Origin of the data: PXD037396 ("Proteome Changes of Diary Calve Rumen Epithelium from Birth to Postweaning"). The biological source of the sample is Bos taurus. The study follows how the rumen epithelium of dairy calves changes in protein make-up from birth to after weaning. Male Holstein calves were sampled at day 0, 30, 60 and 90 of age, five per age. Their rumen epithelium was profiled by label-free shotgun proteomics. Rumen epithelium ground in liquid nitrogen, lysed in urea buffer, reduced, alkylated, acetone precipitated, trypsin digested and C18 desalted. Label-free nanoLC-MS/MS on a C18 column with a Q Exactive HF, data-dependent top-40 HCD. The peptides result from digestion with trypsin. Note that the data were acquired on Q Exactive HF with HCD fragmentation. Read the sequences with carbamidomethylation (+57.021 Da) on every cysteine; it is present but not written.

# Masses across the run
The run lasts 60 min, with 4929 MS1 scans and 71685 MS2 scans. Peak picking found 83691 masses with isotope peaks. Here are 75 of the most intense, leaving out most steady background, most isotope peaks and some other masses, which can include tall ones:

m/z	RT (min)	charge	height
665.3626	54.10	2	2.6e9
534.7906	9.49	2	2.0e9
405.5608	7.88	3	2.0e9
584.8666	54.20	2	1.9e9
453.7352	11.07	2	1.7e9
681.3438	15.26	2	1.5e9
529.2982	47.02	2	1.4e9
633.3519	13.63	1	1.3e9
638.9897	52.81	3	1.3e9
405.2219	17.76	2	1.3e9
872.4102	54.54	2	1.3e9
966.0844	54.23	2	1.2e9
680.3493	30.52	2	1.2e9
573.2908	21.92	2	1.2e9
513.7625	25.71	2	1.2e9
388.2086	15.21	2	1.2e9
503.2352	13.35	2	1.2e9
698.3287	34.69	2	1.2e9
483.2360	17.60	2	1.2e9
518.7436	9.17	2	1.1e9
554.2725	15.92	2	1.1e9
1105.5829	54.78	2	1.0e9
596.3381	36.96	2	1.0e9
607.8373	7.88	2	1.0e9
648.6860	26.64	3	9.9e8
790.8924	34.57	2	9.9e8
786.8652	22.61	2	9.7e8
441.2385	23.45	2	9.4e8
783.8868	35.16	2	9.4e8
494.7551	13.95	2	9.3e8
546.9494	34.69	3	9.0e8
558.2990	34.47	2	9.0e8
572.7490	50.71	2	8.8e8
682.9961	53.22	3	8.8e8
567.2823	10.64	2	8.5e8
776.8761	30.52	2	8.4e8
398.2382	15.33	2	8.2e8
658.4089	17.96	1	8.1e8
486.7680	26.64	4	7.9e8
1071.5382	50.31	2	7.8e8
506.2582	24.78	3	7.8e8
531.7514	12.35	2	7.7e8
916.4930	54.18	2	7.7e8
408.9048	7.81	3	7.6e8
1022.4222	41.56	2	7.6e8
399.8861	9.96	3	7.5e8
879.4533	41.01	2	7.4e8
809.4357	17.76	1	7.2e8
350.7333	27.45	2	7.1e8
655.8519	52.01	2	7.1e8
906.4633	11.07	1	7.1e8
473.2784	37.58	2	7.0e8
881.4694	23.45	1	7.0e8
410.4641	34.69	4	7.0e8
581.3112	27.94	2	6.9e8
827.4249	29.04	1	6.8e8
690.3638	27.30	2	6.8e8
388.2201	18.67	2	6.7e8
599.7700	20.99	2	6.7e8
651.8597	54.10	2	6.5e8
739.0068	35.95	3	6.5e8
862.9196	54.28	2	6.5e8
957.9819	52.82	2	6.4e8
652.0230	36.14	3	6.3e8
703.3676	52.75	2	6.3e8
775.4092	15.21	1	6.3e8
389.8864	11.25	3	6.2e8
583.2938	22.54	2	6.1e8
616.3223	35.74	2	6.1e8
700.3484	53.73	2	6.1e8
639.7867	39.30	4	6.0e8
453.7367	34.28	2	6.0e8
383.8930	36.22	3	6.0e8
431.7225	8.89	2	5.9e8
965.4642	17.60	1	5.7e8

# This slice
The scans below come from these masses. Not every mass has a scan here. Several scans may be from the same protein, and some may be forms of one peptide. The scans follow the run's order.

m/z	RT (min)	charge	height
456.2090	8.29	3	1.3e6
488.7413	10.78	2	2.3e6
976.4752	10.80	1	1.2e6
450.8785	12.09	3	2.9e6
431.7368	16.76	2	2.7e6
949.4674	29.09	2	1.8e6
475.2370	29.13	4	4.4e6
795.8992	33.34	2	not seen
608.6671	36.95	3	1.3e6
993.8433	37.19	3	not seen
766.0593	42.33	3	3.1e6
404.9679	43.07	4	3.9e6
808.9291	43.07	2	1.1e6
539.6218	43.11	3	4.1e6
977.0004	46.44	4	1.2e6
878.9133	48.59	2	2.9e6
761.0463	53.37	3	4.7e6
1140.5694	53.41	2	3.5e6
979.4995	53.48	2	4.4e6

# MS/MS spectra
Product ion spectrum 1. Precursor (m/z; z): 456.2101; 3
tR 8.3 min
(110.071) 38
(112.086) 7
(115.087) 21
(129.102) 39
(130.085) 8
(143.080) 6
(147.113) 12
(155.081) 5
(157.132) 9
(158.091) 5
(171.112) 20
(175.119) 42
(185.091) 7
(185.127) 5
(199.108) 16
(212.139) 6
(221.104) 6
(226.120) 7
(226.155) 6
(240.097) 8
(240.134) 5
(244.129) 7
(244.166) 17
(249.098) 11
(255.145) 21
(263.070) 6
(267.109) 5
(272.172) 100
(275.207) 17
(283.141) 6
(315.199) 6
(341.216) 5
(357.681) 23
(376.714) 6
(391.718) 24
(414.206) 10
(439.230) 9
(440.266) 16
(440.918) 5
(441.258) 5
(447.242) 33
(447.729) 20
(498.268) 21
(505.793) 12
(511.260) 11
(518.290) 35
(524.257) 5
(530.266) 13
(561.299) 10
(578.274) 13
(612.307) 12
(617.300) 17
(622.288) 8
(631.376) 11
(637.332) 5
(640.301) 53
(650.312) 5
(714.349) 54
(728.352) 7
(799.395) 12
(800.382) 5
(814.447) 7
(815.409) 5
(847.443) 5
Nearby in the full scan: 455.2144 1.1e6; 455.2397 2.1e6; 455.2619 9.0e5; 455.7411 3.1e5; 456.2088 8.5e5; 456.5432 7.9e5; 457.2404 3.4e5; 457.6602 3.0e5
Ranking:
#1 AAM[+15.9949]DDSEIAGDKK | 90%
Fragment annotation:
* 115.087 = a2
* 129.102 = y1-H2O
* 130.085 = y1-NH3
* 143.080 = b2
* 147.113 = y1
* 226.120 = b3-CH4SO
* 275.207 = y2
* 518.290 = y5
* 631.376 = y6
* 847.443 = y8

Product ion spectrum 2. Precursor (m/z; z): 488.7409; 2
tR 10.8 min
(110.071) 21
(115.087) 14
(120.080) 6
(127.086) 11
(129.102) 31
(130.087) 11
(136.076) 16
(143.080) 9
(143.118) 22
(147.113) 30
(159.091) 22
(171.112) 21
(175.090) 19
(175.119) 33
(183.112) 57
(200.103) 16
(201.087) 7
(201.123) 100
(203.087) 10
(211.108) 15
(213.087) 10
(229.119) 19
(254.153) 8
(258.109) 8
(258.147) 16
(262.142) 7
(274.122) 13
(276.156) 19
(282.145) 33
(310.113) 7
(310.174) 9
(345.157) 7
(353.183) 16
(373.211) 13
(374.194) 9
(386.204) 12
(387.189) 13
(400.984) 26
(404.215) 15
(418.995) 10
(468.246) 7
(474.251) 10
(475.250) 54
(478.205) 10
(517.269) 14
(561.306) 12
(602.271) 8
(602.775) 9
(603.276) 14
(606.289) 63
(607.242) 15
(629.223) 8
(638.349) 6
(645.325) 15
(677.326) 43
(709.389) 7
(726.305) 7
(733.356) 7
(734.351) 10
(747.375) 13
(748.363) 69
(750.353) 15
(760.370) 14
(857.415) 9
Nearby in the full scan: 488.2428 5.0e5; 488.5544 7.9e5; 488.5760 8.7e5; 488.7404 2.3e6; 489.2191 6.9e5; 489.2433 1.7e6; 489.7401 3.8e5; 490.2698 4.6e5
Ranking:
#1 EVAAMAQEK | 99%
Fragment annotation:
* 115.087 = int. AA-CO
* 129.102 = y1-H2O
* 130.087 = y1-NH3
* 143.080 = int. AA
* 143.118 = int. VA-CO
* 147.113 = y1
* 171.112 = int. VA
* 175.090 = int. AM-CO
* 200.103 = int. AQ
* 201.123 = a2
* 203.087 = int. AM
* 211.108 = b2-H2O
* 229.119 = b2
* 258.109 = int. QE
* 258.147 = y2-H2O
* 274.122 = int. AAM
* 276.156 = y2
* 282.145 = b3-H2O
* 345.157 = int. AAMA
* 353.183 = b4-H2O
* 386.204 = y3-H2O
* 387.189 = y3-NH3
* 404.215 = y3
* 475.250 = y4
* 606.289 = y5
* 677.326 = y6
* 748.363 = y7

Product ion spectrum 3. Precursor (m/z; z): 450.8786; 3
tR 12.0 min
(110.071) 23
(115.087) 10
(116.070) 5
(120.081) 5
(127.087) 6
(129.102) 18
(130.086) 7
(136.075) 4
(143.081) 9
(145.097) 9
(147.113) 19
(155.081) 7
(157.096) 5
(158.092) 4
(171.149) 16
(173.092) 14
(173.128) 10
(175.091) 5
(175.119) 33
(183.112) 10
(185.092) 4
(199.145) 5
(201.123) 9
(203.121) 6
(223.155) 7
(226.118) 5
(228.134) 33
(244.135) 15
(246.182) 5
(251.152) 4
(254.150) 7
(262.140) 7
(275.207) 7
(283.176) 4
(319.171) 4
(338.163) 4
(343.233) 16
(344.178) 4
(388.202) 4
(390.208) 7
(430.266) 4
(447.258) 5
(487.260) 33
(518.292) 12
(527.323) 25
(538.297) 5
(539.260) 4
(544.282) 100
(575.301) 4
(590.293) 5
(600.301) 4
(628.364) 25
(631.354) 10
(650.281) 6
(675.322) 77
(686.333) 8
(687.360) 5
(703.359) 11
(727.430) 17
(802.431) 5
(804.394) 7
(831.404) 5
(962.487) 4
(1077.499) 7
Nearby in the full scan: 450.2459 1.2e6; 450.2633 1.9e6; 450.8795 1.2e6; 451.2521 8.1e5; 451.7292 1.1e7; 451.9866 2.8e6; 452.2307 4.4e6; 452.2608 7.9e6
Against scan 1, this peptide measures about 15.99 Da lighter. The peaks in common include scan 1's b2, y1, y2 and y5.
Ranking:
#1 AAMDDSEIAGDKK | 90%
Fragment annotation:
* 115.087 = a2
* 129.102 = y1-H2O
* 130.086 = y1-NH3
* 143.081 = b2
* 147.113 = y1
* 275.207 = y2
* 447.258 = y4
* 518.292 = y5
* 539.260 = y10(2+)
* 962.487 = y9
* 1077.499 = y10
Further peaks fit a co-eluting peptide: AGVMGPAGSR/2 at m/z 451.73, with y1 175.119, b3 228.134, y3 319.171, y4 390.208, y5 487.260, y6 544.282, y7 675.322

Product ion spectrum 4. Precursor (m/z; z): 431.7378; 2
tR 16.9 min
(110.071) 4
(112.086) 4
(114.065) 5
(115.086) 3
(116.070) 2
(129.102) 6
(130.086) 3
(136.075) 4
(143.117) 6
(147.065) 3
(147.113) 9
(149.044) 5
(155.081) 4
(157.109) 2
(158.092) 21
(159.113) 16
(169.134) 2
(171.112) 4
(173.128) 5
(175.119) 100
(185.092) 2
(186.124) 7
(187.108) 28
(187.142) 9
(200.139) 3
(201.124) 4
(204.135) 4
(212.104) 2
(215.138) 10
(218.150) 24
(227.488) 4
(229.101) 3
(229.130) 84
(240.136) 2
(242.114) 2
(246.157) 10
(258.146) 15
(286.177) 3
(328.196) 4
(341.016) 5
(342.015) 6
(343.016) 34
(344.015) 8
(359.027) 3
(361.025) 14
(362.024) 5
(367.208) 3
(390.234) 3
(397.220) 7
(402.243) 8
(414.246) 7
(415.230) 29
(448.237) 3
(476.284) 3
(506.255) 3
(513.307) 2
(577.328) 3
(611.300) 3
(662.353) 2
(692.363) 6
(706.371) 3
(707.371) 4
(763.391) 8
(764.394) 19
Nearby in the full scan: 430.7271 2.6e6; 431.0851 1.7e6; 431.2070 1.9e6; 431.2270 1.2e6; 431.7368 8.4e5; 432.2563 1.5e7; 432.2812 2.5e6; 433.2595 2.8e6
Ranking:
#1 VASVEMVK | 75%
Fragment annotation:
* 129.102 = y1-H2O
* 130.086 = y1-NH3
* 143.117 = a2
* 147.113 = y1
* 171.112 = b2
* 240.136 = b3-H2O
* 258.146 = b3
* 506.255 = y4
* 692.363 = y6
* 763.391 = y7

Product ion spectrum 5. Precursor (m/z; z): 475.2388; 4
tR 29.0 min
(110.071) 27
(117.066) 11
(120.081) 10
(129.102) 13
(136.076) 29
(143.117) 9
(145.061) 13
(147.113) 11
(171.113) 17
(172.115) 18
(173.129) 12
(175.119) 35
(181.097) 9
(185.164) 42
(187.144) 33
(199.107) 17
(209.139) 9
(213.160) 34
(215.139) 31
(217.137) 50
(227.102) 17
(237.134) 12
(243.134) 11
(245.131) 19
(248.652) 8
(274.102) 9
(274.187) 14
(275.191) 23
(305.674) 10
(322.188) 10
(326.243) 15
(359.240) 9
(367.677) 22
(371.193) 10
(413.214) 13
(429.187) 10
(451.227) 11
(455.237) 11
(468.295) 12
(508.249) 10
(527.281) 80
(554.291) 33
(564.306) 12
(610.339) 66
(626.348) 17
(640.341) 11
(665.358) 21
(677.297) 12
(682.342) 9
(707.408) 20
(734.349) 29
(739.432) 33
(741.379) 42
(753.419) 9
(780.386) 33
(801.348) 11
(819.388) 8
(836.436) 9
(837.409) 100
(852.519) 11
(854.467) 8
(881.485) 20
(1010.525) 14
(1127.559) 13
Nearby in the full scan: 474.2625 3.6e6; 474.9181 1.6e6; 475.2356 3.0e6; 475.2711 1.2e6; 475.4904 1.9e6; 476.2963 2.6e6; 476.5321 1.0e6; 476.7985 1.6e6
Ranking:
#1 SGVYQHVSGEIMGGHAIR | 99%
Fragment annotation:
* 110.071 = imm. H
* 117.066 = a2
* 136.076 = imm. Y
* 145.061 = b2
* 175.119 = y1
* 248.652 = y4(2+)
* 274.102 = int. SGE
* 305.674 = y6(2+)
* 322.188 = int. HAI
* 359.240 = y3
* 371.193 = y7(2+)
* 429.187 = int. YQH
* 455.237 = y13(3+)
* 610.339 = y6
* 682.342 = y13(2+)
* 741.379 = y7
* 819.388 = y15-NH3(2+)
* 854.467 = y8
* 1127.559 = y11
Further peaks fit a co-eluting peptide: MLAPEGALNIHEK/3 at m/z 474.92, with y1 147.113, b2 245.131, y3 413.214, y5 640.341, y6 753.419, y8 881.485, b10 1010.525

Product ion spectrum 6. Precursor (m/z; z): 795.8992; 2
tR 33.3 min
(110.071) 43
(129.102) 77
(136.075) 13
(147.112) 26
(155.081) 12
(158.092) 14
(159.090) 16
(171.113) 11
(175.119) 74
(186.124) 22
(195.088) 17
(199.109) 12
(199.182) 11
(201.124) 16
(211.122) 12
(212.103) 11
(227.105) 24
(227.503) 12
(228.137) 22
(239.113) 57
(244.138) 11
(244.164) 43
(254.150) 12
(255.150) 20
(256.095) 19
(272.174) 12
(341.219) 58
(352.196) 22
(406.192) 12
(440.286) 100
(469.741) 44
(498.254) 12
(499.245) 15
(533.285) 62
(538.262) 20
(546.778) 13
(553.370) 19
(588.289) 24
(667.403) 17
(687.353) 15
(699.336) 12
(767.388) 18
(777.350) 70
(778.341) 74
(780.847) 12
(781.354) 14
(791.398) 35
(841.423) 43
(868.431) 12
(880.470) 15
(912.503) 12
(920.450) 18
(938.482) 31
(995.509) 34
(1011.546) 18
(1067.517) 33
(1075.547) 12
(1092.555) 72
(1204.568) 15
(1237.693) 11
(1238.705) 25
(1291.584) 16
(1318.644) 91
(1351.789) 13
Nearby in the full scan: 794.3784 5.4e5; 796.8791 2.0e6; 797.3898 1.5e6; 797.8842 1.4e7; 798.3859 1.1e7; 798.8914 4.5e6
Ranking:
#1 SGKPEPDIFLTCAR | 99%
Fragment annotation:
* 158.092 = y1-NH3
* 175.119 = y1
* 255.150 = b3-H2O
* 352.196 = b4-H2O
* 406.192 = y3
* 498.254 = y8(2+)
* 499.245 = b5
* 538.262 = y9-NH3(2+)
* 546.778 = y9(2+)
* 699.336 = int. PEPDIF
* 767.388 = y6
* 880.470 = y7
* 995.509 = y8
* 1092.555 = y9
* 1204.568 = y10-NH3
* 1318.644 = y11

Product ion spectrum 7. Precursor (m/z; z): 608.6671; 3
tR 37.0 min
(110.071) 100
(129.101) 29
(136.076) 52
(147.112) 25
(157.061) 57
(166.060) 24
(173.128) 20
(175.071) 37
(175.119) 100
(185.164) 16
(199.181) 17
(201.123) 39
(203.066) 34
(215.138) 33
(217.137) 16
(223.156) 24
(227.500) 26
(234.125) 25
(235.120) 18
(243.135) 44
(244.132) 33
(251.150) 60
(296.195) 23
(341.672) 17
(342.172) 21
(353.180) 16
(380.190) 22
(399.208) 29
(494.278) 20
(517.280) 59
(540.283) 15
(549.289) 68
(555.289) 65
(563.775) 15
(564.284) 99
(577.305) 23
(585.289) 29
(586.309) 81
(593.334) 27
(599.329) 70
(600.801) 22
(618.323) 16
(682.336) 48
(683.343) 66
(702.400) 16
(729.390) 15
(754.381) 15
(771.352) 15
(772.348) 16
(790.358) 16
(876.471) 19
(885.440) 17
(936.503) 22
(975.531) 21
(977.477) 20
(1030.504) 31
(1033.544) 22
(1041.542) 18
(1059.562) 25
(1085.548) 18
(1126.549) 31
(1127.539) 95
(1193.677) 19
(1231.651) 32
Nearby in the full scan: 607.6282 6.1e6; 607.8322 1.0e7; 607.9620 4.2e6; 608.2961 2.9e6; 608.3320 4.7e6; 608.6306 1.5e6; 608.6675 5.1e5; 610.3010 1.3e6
Ranking:
#1 LHTAAVPTPPHWLVER | 85%
Fragment annotation:
* 110.071 = imm. H
* 175.119 = y1
* 223.156 = a2
* 251.150 = b2
* 494.278 = b5
* 517.280 = y8(2+)
* 593.334 = b6
* 702.400 = y5
* 936.503 = y7
* 1033.544 = y8
* 1231.651 = y10

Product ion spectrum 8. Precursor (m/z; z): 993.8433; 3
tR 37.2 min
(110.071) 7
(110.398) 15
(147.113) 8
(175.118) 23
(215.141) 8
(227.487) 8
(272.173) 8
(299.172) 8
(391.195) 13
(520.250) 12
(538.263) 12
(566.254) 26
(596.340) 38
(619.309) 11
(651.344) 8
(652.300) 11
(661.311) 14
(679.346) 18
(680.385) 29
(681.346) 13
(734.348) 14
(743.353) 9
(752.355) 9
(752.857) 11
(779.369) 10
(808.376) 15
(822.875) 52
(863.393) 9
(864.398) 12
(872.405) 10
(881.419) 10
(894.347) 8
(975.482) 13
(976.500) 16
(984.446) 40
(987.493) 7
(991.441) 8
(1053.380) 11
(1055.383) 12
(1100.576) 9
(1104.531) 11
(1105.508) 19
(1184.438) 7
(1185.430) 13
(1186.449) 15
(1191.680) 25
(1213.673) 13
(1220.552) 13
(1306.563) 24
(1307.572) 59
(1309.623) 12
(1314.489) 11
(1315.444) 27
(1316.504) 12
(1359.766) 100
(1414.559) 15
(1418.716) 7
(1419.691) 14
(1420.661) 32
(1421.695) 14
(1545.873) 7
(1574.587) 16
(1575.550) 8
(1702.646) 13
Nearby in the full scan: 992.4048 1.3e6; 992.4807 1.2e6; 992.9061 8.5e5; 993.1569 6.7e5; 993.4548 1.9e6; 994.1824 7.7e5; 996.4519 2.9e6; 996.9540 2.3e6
Ranking:
#1 QKGDTSASTTAGDTLSVPAPVVQHEELIK | 60%
Fragment annotation:
* 110.071 = imm. H
* 147.113 = y1
* 596.340 = y10(2+)
* 652.300 = b14-H2O(2+)
* 680.385 = y12(2+)
* 752.355 = b16-H2O(2+)
* 752.857 = b16-H2O(2+) M+1
* 1105.508 = b12
* 1191.680 = y10
* 1220.552 = b13
* 1359.766 = y12
* 1545.873 = y14
Further peaks fit a co-eluting peptide: ELEGHISDLQEDLDSER/2 at m/z 992.96, with y1 175.118, y3 391.195, b5 566.254, y5 619.309, b6 679.346

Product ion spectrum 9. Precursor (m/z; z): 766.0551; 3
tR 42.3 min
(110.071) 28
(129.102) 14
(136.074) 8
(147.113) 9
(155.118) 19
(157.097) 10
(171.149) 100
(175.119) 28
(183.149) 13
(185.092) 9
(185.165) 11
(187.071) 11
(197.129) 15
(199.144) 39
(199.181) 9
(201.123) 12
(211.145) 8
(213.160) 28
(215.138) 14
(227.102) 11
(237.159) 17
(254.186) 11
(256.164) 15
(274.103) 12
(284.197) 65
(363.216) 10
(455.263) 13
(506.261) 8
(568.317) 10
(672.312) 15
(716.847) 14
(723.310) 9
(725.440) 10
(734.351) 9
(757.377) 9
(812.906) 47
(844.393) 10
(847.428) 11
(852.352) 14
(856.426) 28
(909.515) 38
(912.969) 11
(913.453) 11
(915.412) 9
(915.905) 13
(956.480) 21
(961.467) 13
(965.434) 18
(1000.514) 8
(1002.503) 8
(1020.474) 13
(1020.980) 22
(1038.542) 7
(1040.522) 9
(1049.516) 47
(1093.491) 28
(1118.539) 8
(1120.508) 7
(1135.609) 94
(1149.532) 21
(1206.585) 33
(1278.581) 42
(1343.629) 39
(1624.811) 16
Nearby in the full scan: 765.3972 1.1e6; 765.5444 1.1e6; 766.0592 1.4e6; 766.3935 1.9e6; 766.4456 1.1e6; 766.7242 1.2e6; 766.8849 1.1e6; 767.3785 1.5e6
Ranking:
#1 VVGESISPALHLQLEETTGCR | 99%
Fragment annotation:
* 110.071 = imm. H
* 129.102 = int. VG-CO
* 157.097 = int. VG
* 171.149 = a2
* 175.119 = y1
* 185.092 = int. SP
* 187.071 = int. GE
* 199.144 = b2
* 201.123 = int. SI
* 256.164 = b3
* 274.103 = int. GES
* 672.312 = y11(2+)
* 723.310 = y6
* 812.906 = y14(2+)
* 847.428 = y15-H2O(2+)
* 852.352 = y7
* 856.426 = y15(2+)
* 912.969 = y16(2+)
* 956.480 = y17(2+)
* 965.434 = y8
* 1040.522 = y19-H2O(2+)
* 1049.516 = y19(2+)
* 1093.491 = y9
* 1206.585 = y10
* 1343.629 = y11
* 1624.811 = y14

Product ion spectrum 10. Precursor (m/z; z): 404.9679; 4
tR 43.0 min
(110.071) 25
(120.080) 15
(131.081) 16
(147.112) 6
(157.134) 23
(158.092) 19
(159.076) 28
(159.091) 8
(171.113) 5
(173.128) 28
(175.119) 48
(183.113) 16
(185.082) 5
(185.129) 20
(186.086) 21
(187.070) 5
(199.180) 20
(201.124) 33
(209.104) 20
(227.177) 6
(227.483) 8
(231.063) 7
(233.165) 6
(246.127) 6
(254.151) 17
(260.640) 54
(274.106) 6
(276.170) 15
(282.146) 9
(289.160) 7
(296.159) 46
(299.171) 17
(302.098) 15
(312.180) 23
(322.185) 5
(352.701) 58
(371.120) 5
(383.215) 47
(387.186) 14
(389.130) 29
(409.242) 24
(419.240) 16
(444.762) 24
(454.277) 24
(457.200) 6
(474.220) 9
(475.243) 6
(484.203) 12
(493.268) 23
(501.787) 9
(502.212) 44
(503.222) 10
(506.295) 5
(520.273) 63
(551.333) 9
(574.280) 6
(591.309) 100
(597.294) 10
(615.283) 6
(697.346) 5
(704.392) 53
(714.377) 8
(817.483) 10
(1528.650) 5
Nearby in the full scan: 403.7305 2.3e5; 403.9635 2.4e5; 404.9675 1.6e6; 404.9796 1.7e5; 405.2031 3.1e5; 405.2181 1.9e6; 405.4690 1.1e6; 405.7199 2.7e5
Ranking:
#1 LSADDLNALIAHAHR | 99%
Fragment annotation:
* 110.071 = imm. H
* 131.081 = int. SA-CO
* 157.134 = int. AL-CO
* 158.092 = y1-NH3
* 159.076 = int. SA
* 173.128 = a2
* 175.119 = y1
* 183.113 = b2-H2O
* 185.129 = int. AL
* 186.086 = int. NA
* 187.070 = int. AD
* 199.180 = int. LI-CO
* 201.124 = b2
* 209.104 = int. AH
* 227.177 = int. LI
* 231.063 = int. DD
* 254.151 = b3-H2O
* 260.640 = y4(2+)
* 274.106 = int. SAD
* 296.159 = y5(2+)
* 299.171 = int. LNA
* 302.098 = int. ADD
* 312.180 = y2
* 322.185 = int. IAH
* 352.701 = y6(2+)
* 383.215 = y3
* 387.186 = b4
* 389.130 = int. SADD
* 409.242 = y7(2+)
* 444.762 = y8(2+)
* 474.220 = a5
* 484.203 = b5-H2O
* 493.268 = y9-NH3(2+)
* 501.787 = y9(2+)
* 502.212 = b5
* 520.273 = y4
* 574.280 = y5-NH3
* 591.309 = y5
* 597.294 = b6-H2O
* 704.392 = y6
* 817.483 = y7

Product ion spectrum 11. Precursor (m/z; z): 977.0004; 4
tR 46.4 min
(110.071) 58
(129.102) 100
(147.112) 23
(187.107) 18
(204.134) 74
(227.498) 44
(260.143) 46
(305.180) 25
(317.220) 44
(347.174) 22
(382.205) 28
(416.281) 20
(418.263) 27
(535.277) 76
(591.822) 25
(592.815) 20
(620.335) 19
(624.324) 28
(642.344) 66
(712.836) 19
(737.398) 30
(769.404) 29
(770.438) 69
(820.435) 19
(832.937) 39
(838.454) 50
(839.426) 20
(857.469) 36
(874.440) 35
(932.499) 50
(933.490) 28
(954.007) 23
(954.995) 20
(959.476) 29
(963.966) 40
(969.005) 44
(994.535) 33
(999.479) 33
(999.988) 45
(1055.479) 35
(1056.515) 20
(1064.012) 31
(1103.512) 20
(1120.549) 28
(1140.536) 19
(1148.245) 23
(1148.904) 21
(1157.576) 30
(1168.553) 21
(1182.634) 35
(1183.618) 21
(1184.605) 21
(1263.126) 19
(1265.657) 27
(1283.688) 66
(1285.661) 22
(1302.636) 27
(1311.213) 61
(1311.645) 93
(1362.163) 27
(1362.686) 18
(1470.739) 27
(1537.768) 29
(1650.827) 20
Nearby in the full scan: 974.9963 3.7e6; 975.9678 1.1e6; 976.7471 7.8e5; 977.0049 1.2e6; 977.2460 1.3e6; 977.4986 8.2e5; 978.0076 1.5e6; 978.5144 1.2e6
Ranking:
#1 VSMKPEFLHLTPGVQLEAGGDNLGQQYHSPQEVIGK selected as M+1 | 90%
Fragment annotation:
* 110.071 = imm. H
* 129.102 = y1-H2O
* 147.112 = y1
* 187.107 = b2
* 204.134 = y2
* 260.143 = int. MK
* 317.220 = y3
* 347.174 = int. SMK
* 382.205 = int. PGVQ
* 416.281 = y4
* 535.277 = b9(2+)
* 591.822 = b10(2+)
* 642.344 = b11(2+)
* 737.398 = int. PEFLHL
* 770.438 = y7
* 832.937 = b15(2+)
* 857.469 = y8
* 874.440 = y25(3+)
* 932.499 = b8
* 954.007 = b17(2+)
* 963.966 = y18(2+)
* 994.535 = y9
* 999.479 = y19(2+)
* 999.988 = y19(2+) M+1
* 1055.479 = y20-NH3(2+)
* 1064.012 = y20(2+)
* 1120.549 = y21(2+)
* 1157.576 = y10
* 1182.634 = b10
* 1265.657 = b11-H2O
* 1283.688 = b11
* 1285.661 = y11
* 1302.636 = y25-NH3(2+)
* 1470.739 = y13

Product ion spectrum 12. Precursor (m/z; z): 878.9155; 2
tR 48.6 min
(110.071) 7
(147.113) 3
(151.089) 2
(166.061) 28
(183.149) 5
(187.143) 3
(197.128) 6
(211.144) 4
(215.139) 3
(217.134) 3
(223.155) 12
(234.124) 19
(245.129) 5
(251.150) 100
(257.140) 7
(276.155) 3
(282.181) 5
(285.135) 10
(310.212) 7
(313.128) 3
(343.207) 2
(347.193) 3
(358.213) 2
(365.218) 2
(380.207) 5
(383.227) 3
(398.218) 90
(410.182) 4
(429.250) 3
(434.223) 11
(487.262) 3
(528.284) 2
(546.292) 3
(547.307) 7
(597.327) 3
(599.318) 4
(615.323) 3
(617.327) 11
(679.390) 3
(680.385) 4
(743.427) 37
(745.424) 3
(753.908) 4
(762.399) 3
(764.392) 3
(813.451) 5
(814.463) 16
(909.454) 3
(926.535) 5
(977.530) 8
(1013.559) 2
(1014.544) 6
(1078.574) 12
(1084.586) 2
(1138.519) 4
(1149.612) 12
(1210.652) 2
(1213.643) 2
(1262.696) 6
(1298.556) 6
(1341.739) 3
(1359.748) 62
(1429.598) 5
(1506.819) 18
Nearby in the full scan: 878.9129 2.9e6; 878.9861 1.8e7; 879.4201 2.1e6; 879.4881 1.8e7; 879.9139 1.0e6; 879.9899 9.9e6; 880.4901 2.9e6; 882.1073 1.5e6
Ranking:
#1 ITIMCNDFFQGSPAR | 90%
Fragment annotation:
* 187.143 = a2
* 197.128 = b2-H2O
* 215.139 = b2
* 310.212 = b3-H2O
* 343.207 = y3
* 487.262 = y5
* 615.323 = y6
* 762.399 = y7
* 909.454 = y8
* 1138.519 = y10
* 1298.556 = y11
* 1429.598 = y12

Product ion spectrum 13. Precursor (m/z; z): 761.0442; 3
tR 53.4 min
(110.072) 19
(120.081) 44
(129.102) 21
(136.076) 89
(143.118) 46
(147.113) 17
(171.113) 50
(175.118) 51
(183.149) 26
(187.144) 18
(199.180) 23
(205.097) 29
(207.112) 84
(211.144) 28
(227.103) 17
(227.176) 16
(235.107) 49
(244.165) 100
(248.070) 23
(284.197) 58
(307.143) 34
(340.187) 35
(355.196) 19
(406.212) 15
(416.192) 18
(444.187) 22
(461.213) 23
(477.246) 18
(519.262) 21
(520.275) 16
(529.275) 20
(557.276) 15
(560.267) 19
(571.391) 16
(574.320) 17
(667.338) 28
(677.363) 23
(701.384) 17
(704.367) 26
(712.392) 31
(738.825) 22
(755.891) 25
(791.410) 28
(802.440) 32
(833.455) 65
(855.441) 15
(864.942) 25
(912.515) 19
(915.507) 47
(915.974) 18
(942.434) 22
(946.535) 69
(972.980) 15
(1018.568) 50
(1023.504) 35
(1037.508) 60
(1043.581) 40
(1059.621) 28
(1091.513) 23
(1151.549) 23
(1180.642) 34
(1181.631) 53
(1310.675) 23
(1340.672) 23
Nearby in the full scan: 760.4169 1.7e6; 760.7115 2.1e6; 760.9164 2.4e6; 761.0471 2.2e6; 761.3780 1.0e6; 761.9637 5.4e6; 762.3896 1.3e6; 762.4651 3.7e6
Ranking:
#1 GLLLSCIEDKNPCIFFEPK selected as M+1 | 65%
#2 GLLLSCIEDKN[+0.9840]PCIFFEPK | 5%
Fragment annotation for the leading candidate:
* 120.081 = imm. F
* 129.102 = y1-H2O
* 143.118 = a2
* 147.113 = y1
* 171.113 = b2
* 244.165 = y2
* 284.197 = b3
* 355.196 = y3-H2O
* 519.262 = y8(2+)
* 520.275 = y4
* 667.338 = y5
* 942.434 = y15(2+)
* 1037.508 = y8
* 1151.549 = y9
* 1340.672 = b12

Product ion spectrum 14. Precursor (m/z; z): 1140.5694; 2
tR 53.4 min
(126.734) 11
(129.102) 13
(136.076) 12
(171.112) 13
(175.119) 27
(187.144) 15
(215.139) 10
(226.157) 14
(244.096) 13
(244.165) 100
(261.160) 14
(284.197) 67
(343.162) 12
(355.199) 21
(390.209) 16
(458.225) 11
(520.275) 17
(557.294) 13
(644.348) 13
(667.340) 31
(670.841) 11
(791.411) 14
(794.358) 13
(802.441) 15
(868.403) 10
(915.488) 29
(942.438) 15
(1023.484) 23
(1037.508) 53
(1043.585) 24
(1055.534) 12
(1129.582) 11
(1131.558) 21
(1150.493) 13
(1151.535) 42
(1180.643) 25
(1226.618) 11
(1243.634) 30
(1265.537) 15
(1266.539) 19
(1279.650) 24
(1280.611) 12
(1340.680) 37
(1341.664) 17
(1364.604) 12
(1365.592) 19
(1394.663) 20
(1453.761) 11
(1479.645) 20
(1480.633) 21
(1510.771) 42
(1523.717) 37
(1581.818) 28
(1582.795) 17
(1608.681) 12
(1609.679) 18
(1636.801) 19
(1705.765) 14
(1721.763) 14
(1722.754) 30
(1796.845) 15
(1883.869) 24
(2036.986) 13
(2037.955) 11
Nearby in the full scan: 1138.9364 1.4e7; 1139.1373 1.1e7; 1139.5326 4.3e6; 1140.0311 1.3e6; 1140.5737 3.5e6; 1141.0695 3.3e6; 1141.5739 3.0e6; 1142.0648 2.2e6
Ranking:
#1 GLLLSCIEDKNPCIFFEPK | 99%
Fragment annotation:
* 129.102 = y1-H2O
* 171.112 = b2
* 244.165 = y2
* 261.160 = int. IF
* 284.197 = b3
* 355.199 = y3-H2O
* 520.275 = y4
* 644.348 = b6
* 667.340 = y5
* 670.841 = b12(2+)
* 794.358 = int. PCIFFE
* 942.438 = y15(2+)
* 1037.508 = y8
* 1055.534 = y17(2+)
* 1129.582 = b10
* 1131.558 = prec-H2O(2+)
* 1151.535 = y9
* 1226.618 = b11-NH3
* 1243.634 = b11
* 1279.650 = y10
* 1340.680 = b12
* 1394.663 = y11
* 1523.717 = y12
* 1636.801 = y13
* 1796.845 = y14
* 1883.869 = y15
* 2036.986 = b17

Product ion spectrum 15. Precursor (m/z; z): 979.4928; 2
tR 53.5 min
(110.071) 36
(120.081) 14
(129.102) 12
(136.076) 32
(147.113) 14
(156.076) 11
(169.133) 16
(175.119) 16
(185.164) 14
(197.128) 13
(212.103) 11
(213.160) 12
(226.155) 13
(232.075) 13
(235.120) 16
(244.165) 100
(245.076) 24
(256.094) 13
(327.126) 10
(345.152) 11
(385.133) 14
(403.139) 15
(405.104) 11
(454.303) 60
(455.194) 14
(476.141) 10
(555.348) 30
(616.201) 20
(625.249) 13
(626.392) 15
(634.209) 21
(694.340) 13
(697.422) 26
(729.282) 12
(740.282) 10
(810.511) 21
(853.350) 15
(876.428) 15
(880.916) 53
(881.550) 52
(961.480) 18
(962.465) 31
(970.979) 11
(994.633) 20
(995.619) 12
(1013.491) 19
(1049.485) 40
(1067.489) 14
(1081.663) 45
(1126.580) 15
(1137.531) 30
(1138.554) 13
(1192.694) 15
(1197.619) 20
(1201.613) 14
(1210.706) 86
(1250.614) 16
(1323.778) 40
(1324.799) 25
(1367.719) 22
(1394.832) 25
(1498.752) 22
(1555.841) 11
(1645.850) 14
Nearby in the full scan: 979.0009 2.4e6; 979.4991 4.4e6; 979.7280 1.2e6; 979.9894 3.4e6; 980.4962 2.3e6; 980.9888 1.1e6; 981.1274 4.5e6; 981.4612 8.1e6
Ranking:
#1 NPTFMGLALHCIANVGSR | 95%
Fragment annotation:
* 110.071 = imm. H
* 120.081 = imm. F
* 175.119 = y1
* 212.103 = b2
* 876.428 = y8
* 970.979 = prec-NH3(2+)
* 1013.491 = y9
* 1126.580 = y10
* 1197.619 = y11
* 1367.719 = y13
* 1498.752 = y14
* 1645.850 = y15
Further peaks fit a co-eluting peptide: GTDECAIESIALAATPIPK/2 at m/z 979.00, with y1 147.113, y2 244.165, y4 454.303, y5 555.348, b6 634.209, y7 697.422, y8 810.511, y9 881.550, y10 994.633, y11 1081.663, y12 1210.706, y14 1394.832

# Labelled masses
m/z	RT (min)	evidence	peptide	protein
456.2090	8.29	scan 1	AAM[+15.9949]DDSEIAGDKK	IMMT
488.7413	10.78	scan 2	EVAAMAQEK	BCKDHB
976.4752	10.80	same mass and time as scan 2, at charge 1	EVAAMAQEK	BCKDHB
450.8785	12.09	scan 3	AAMDDSEIAGDKK	IMMT
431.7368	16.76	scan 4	VASVEMVK (uncertain)	ASNS, if the peptide is right
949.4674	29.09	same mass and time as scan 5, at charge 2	SGVYQHVSGEIMGGHAIR	CTSB
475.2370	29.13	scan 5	SGVYQHVSGEIMGGHAIR	CTSB
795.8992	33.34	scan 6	SGKPEPDIFLTCAR	PUDP
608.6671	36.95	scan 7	LHTAAVPTPPHWLVER	TARS2
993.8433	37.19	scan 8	QKGDTSASTTAGDTLSVPAPVVQHEELIK (uncertain)	IMMT, if the peptide is right
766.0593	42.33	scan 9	VVGESISPALHLQLEETTGCR	SPTLC1
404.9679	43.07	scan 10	LSADDLNALIAHAHR	IMMT
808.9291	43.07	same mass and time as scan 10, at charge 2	LSADDLNALIAHAHR	IMMT
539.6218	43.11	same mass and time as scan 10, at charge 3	LSADDLNALIAHAHR	IMMT
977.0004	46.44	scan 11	VSMKPEFLHLTPGVQLEAGGDNLGQQYHSPQEVIGK selected as M+1	UMPS
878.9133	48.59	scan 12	ITIMCNDFFQGSPAR	S100A2
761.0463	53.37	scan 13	GLLLSCIEDKNPCIFFEPK selected as M+1 (uncertain)	BCKDHB, if the peptide is right
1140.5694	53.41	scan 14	GLLLSCIEDKNPCIFFEPK	BCKDHB
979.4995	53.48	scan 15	NPTFMGLALHCIANVGSR	AP2A2

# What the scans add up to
- Scans 1, 3 and 10: 2 peptides of MICOS complex subunit MIC60 (IMMT, F1MXX0). These scans cover residues 247-259 and 380-394 of its 749 residues. Scan 8 may belong here too.
- Scans 2 and 14: 2 peptides of 2-oxoisovalerate dehydrogenase subunit beta, mitochondrial (BCKDHB, P21839). These scans cover residues 223-241 and 286-294 of its 392 residues. Scan 13 may belong here too.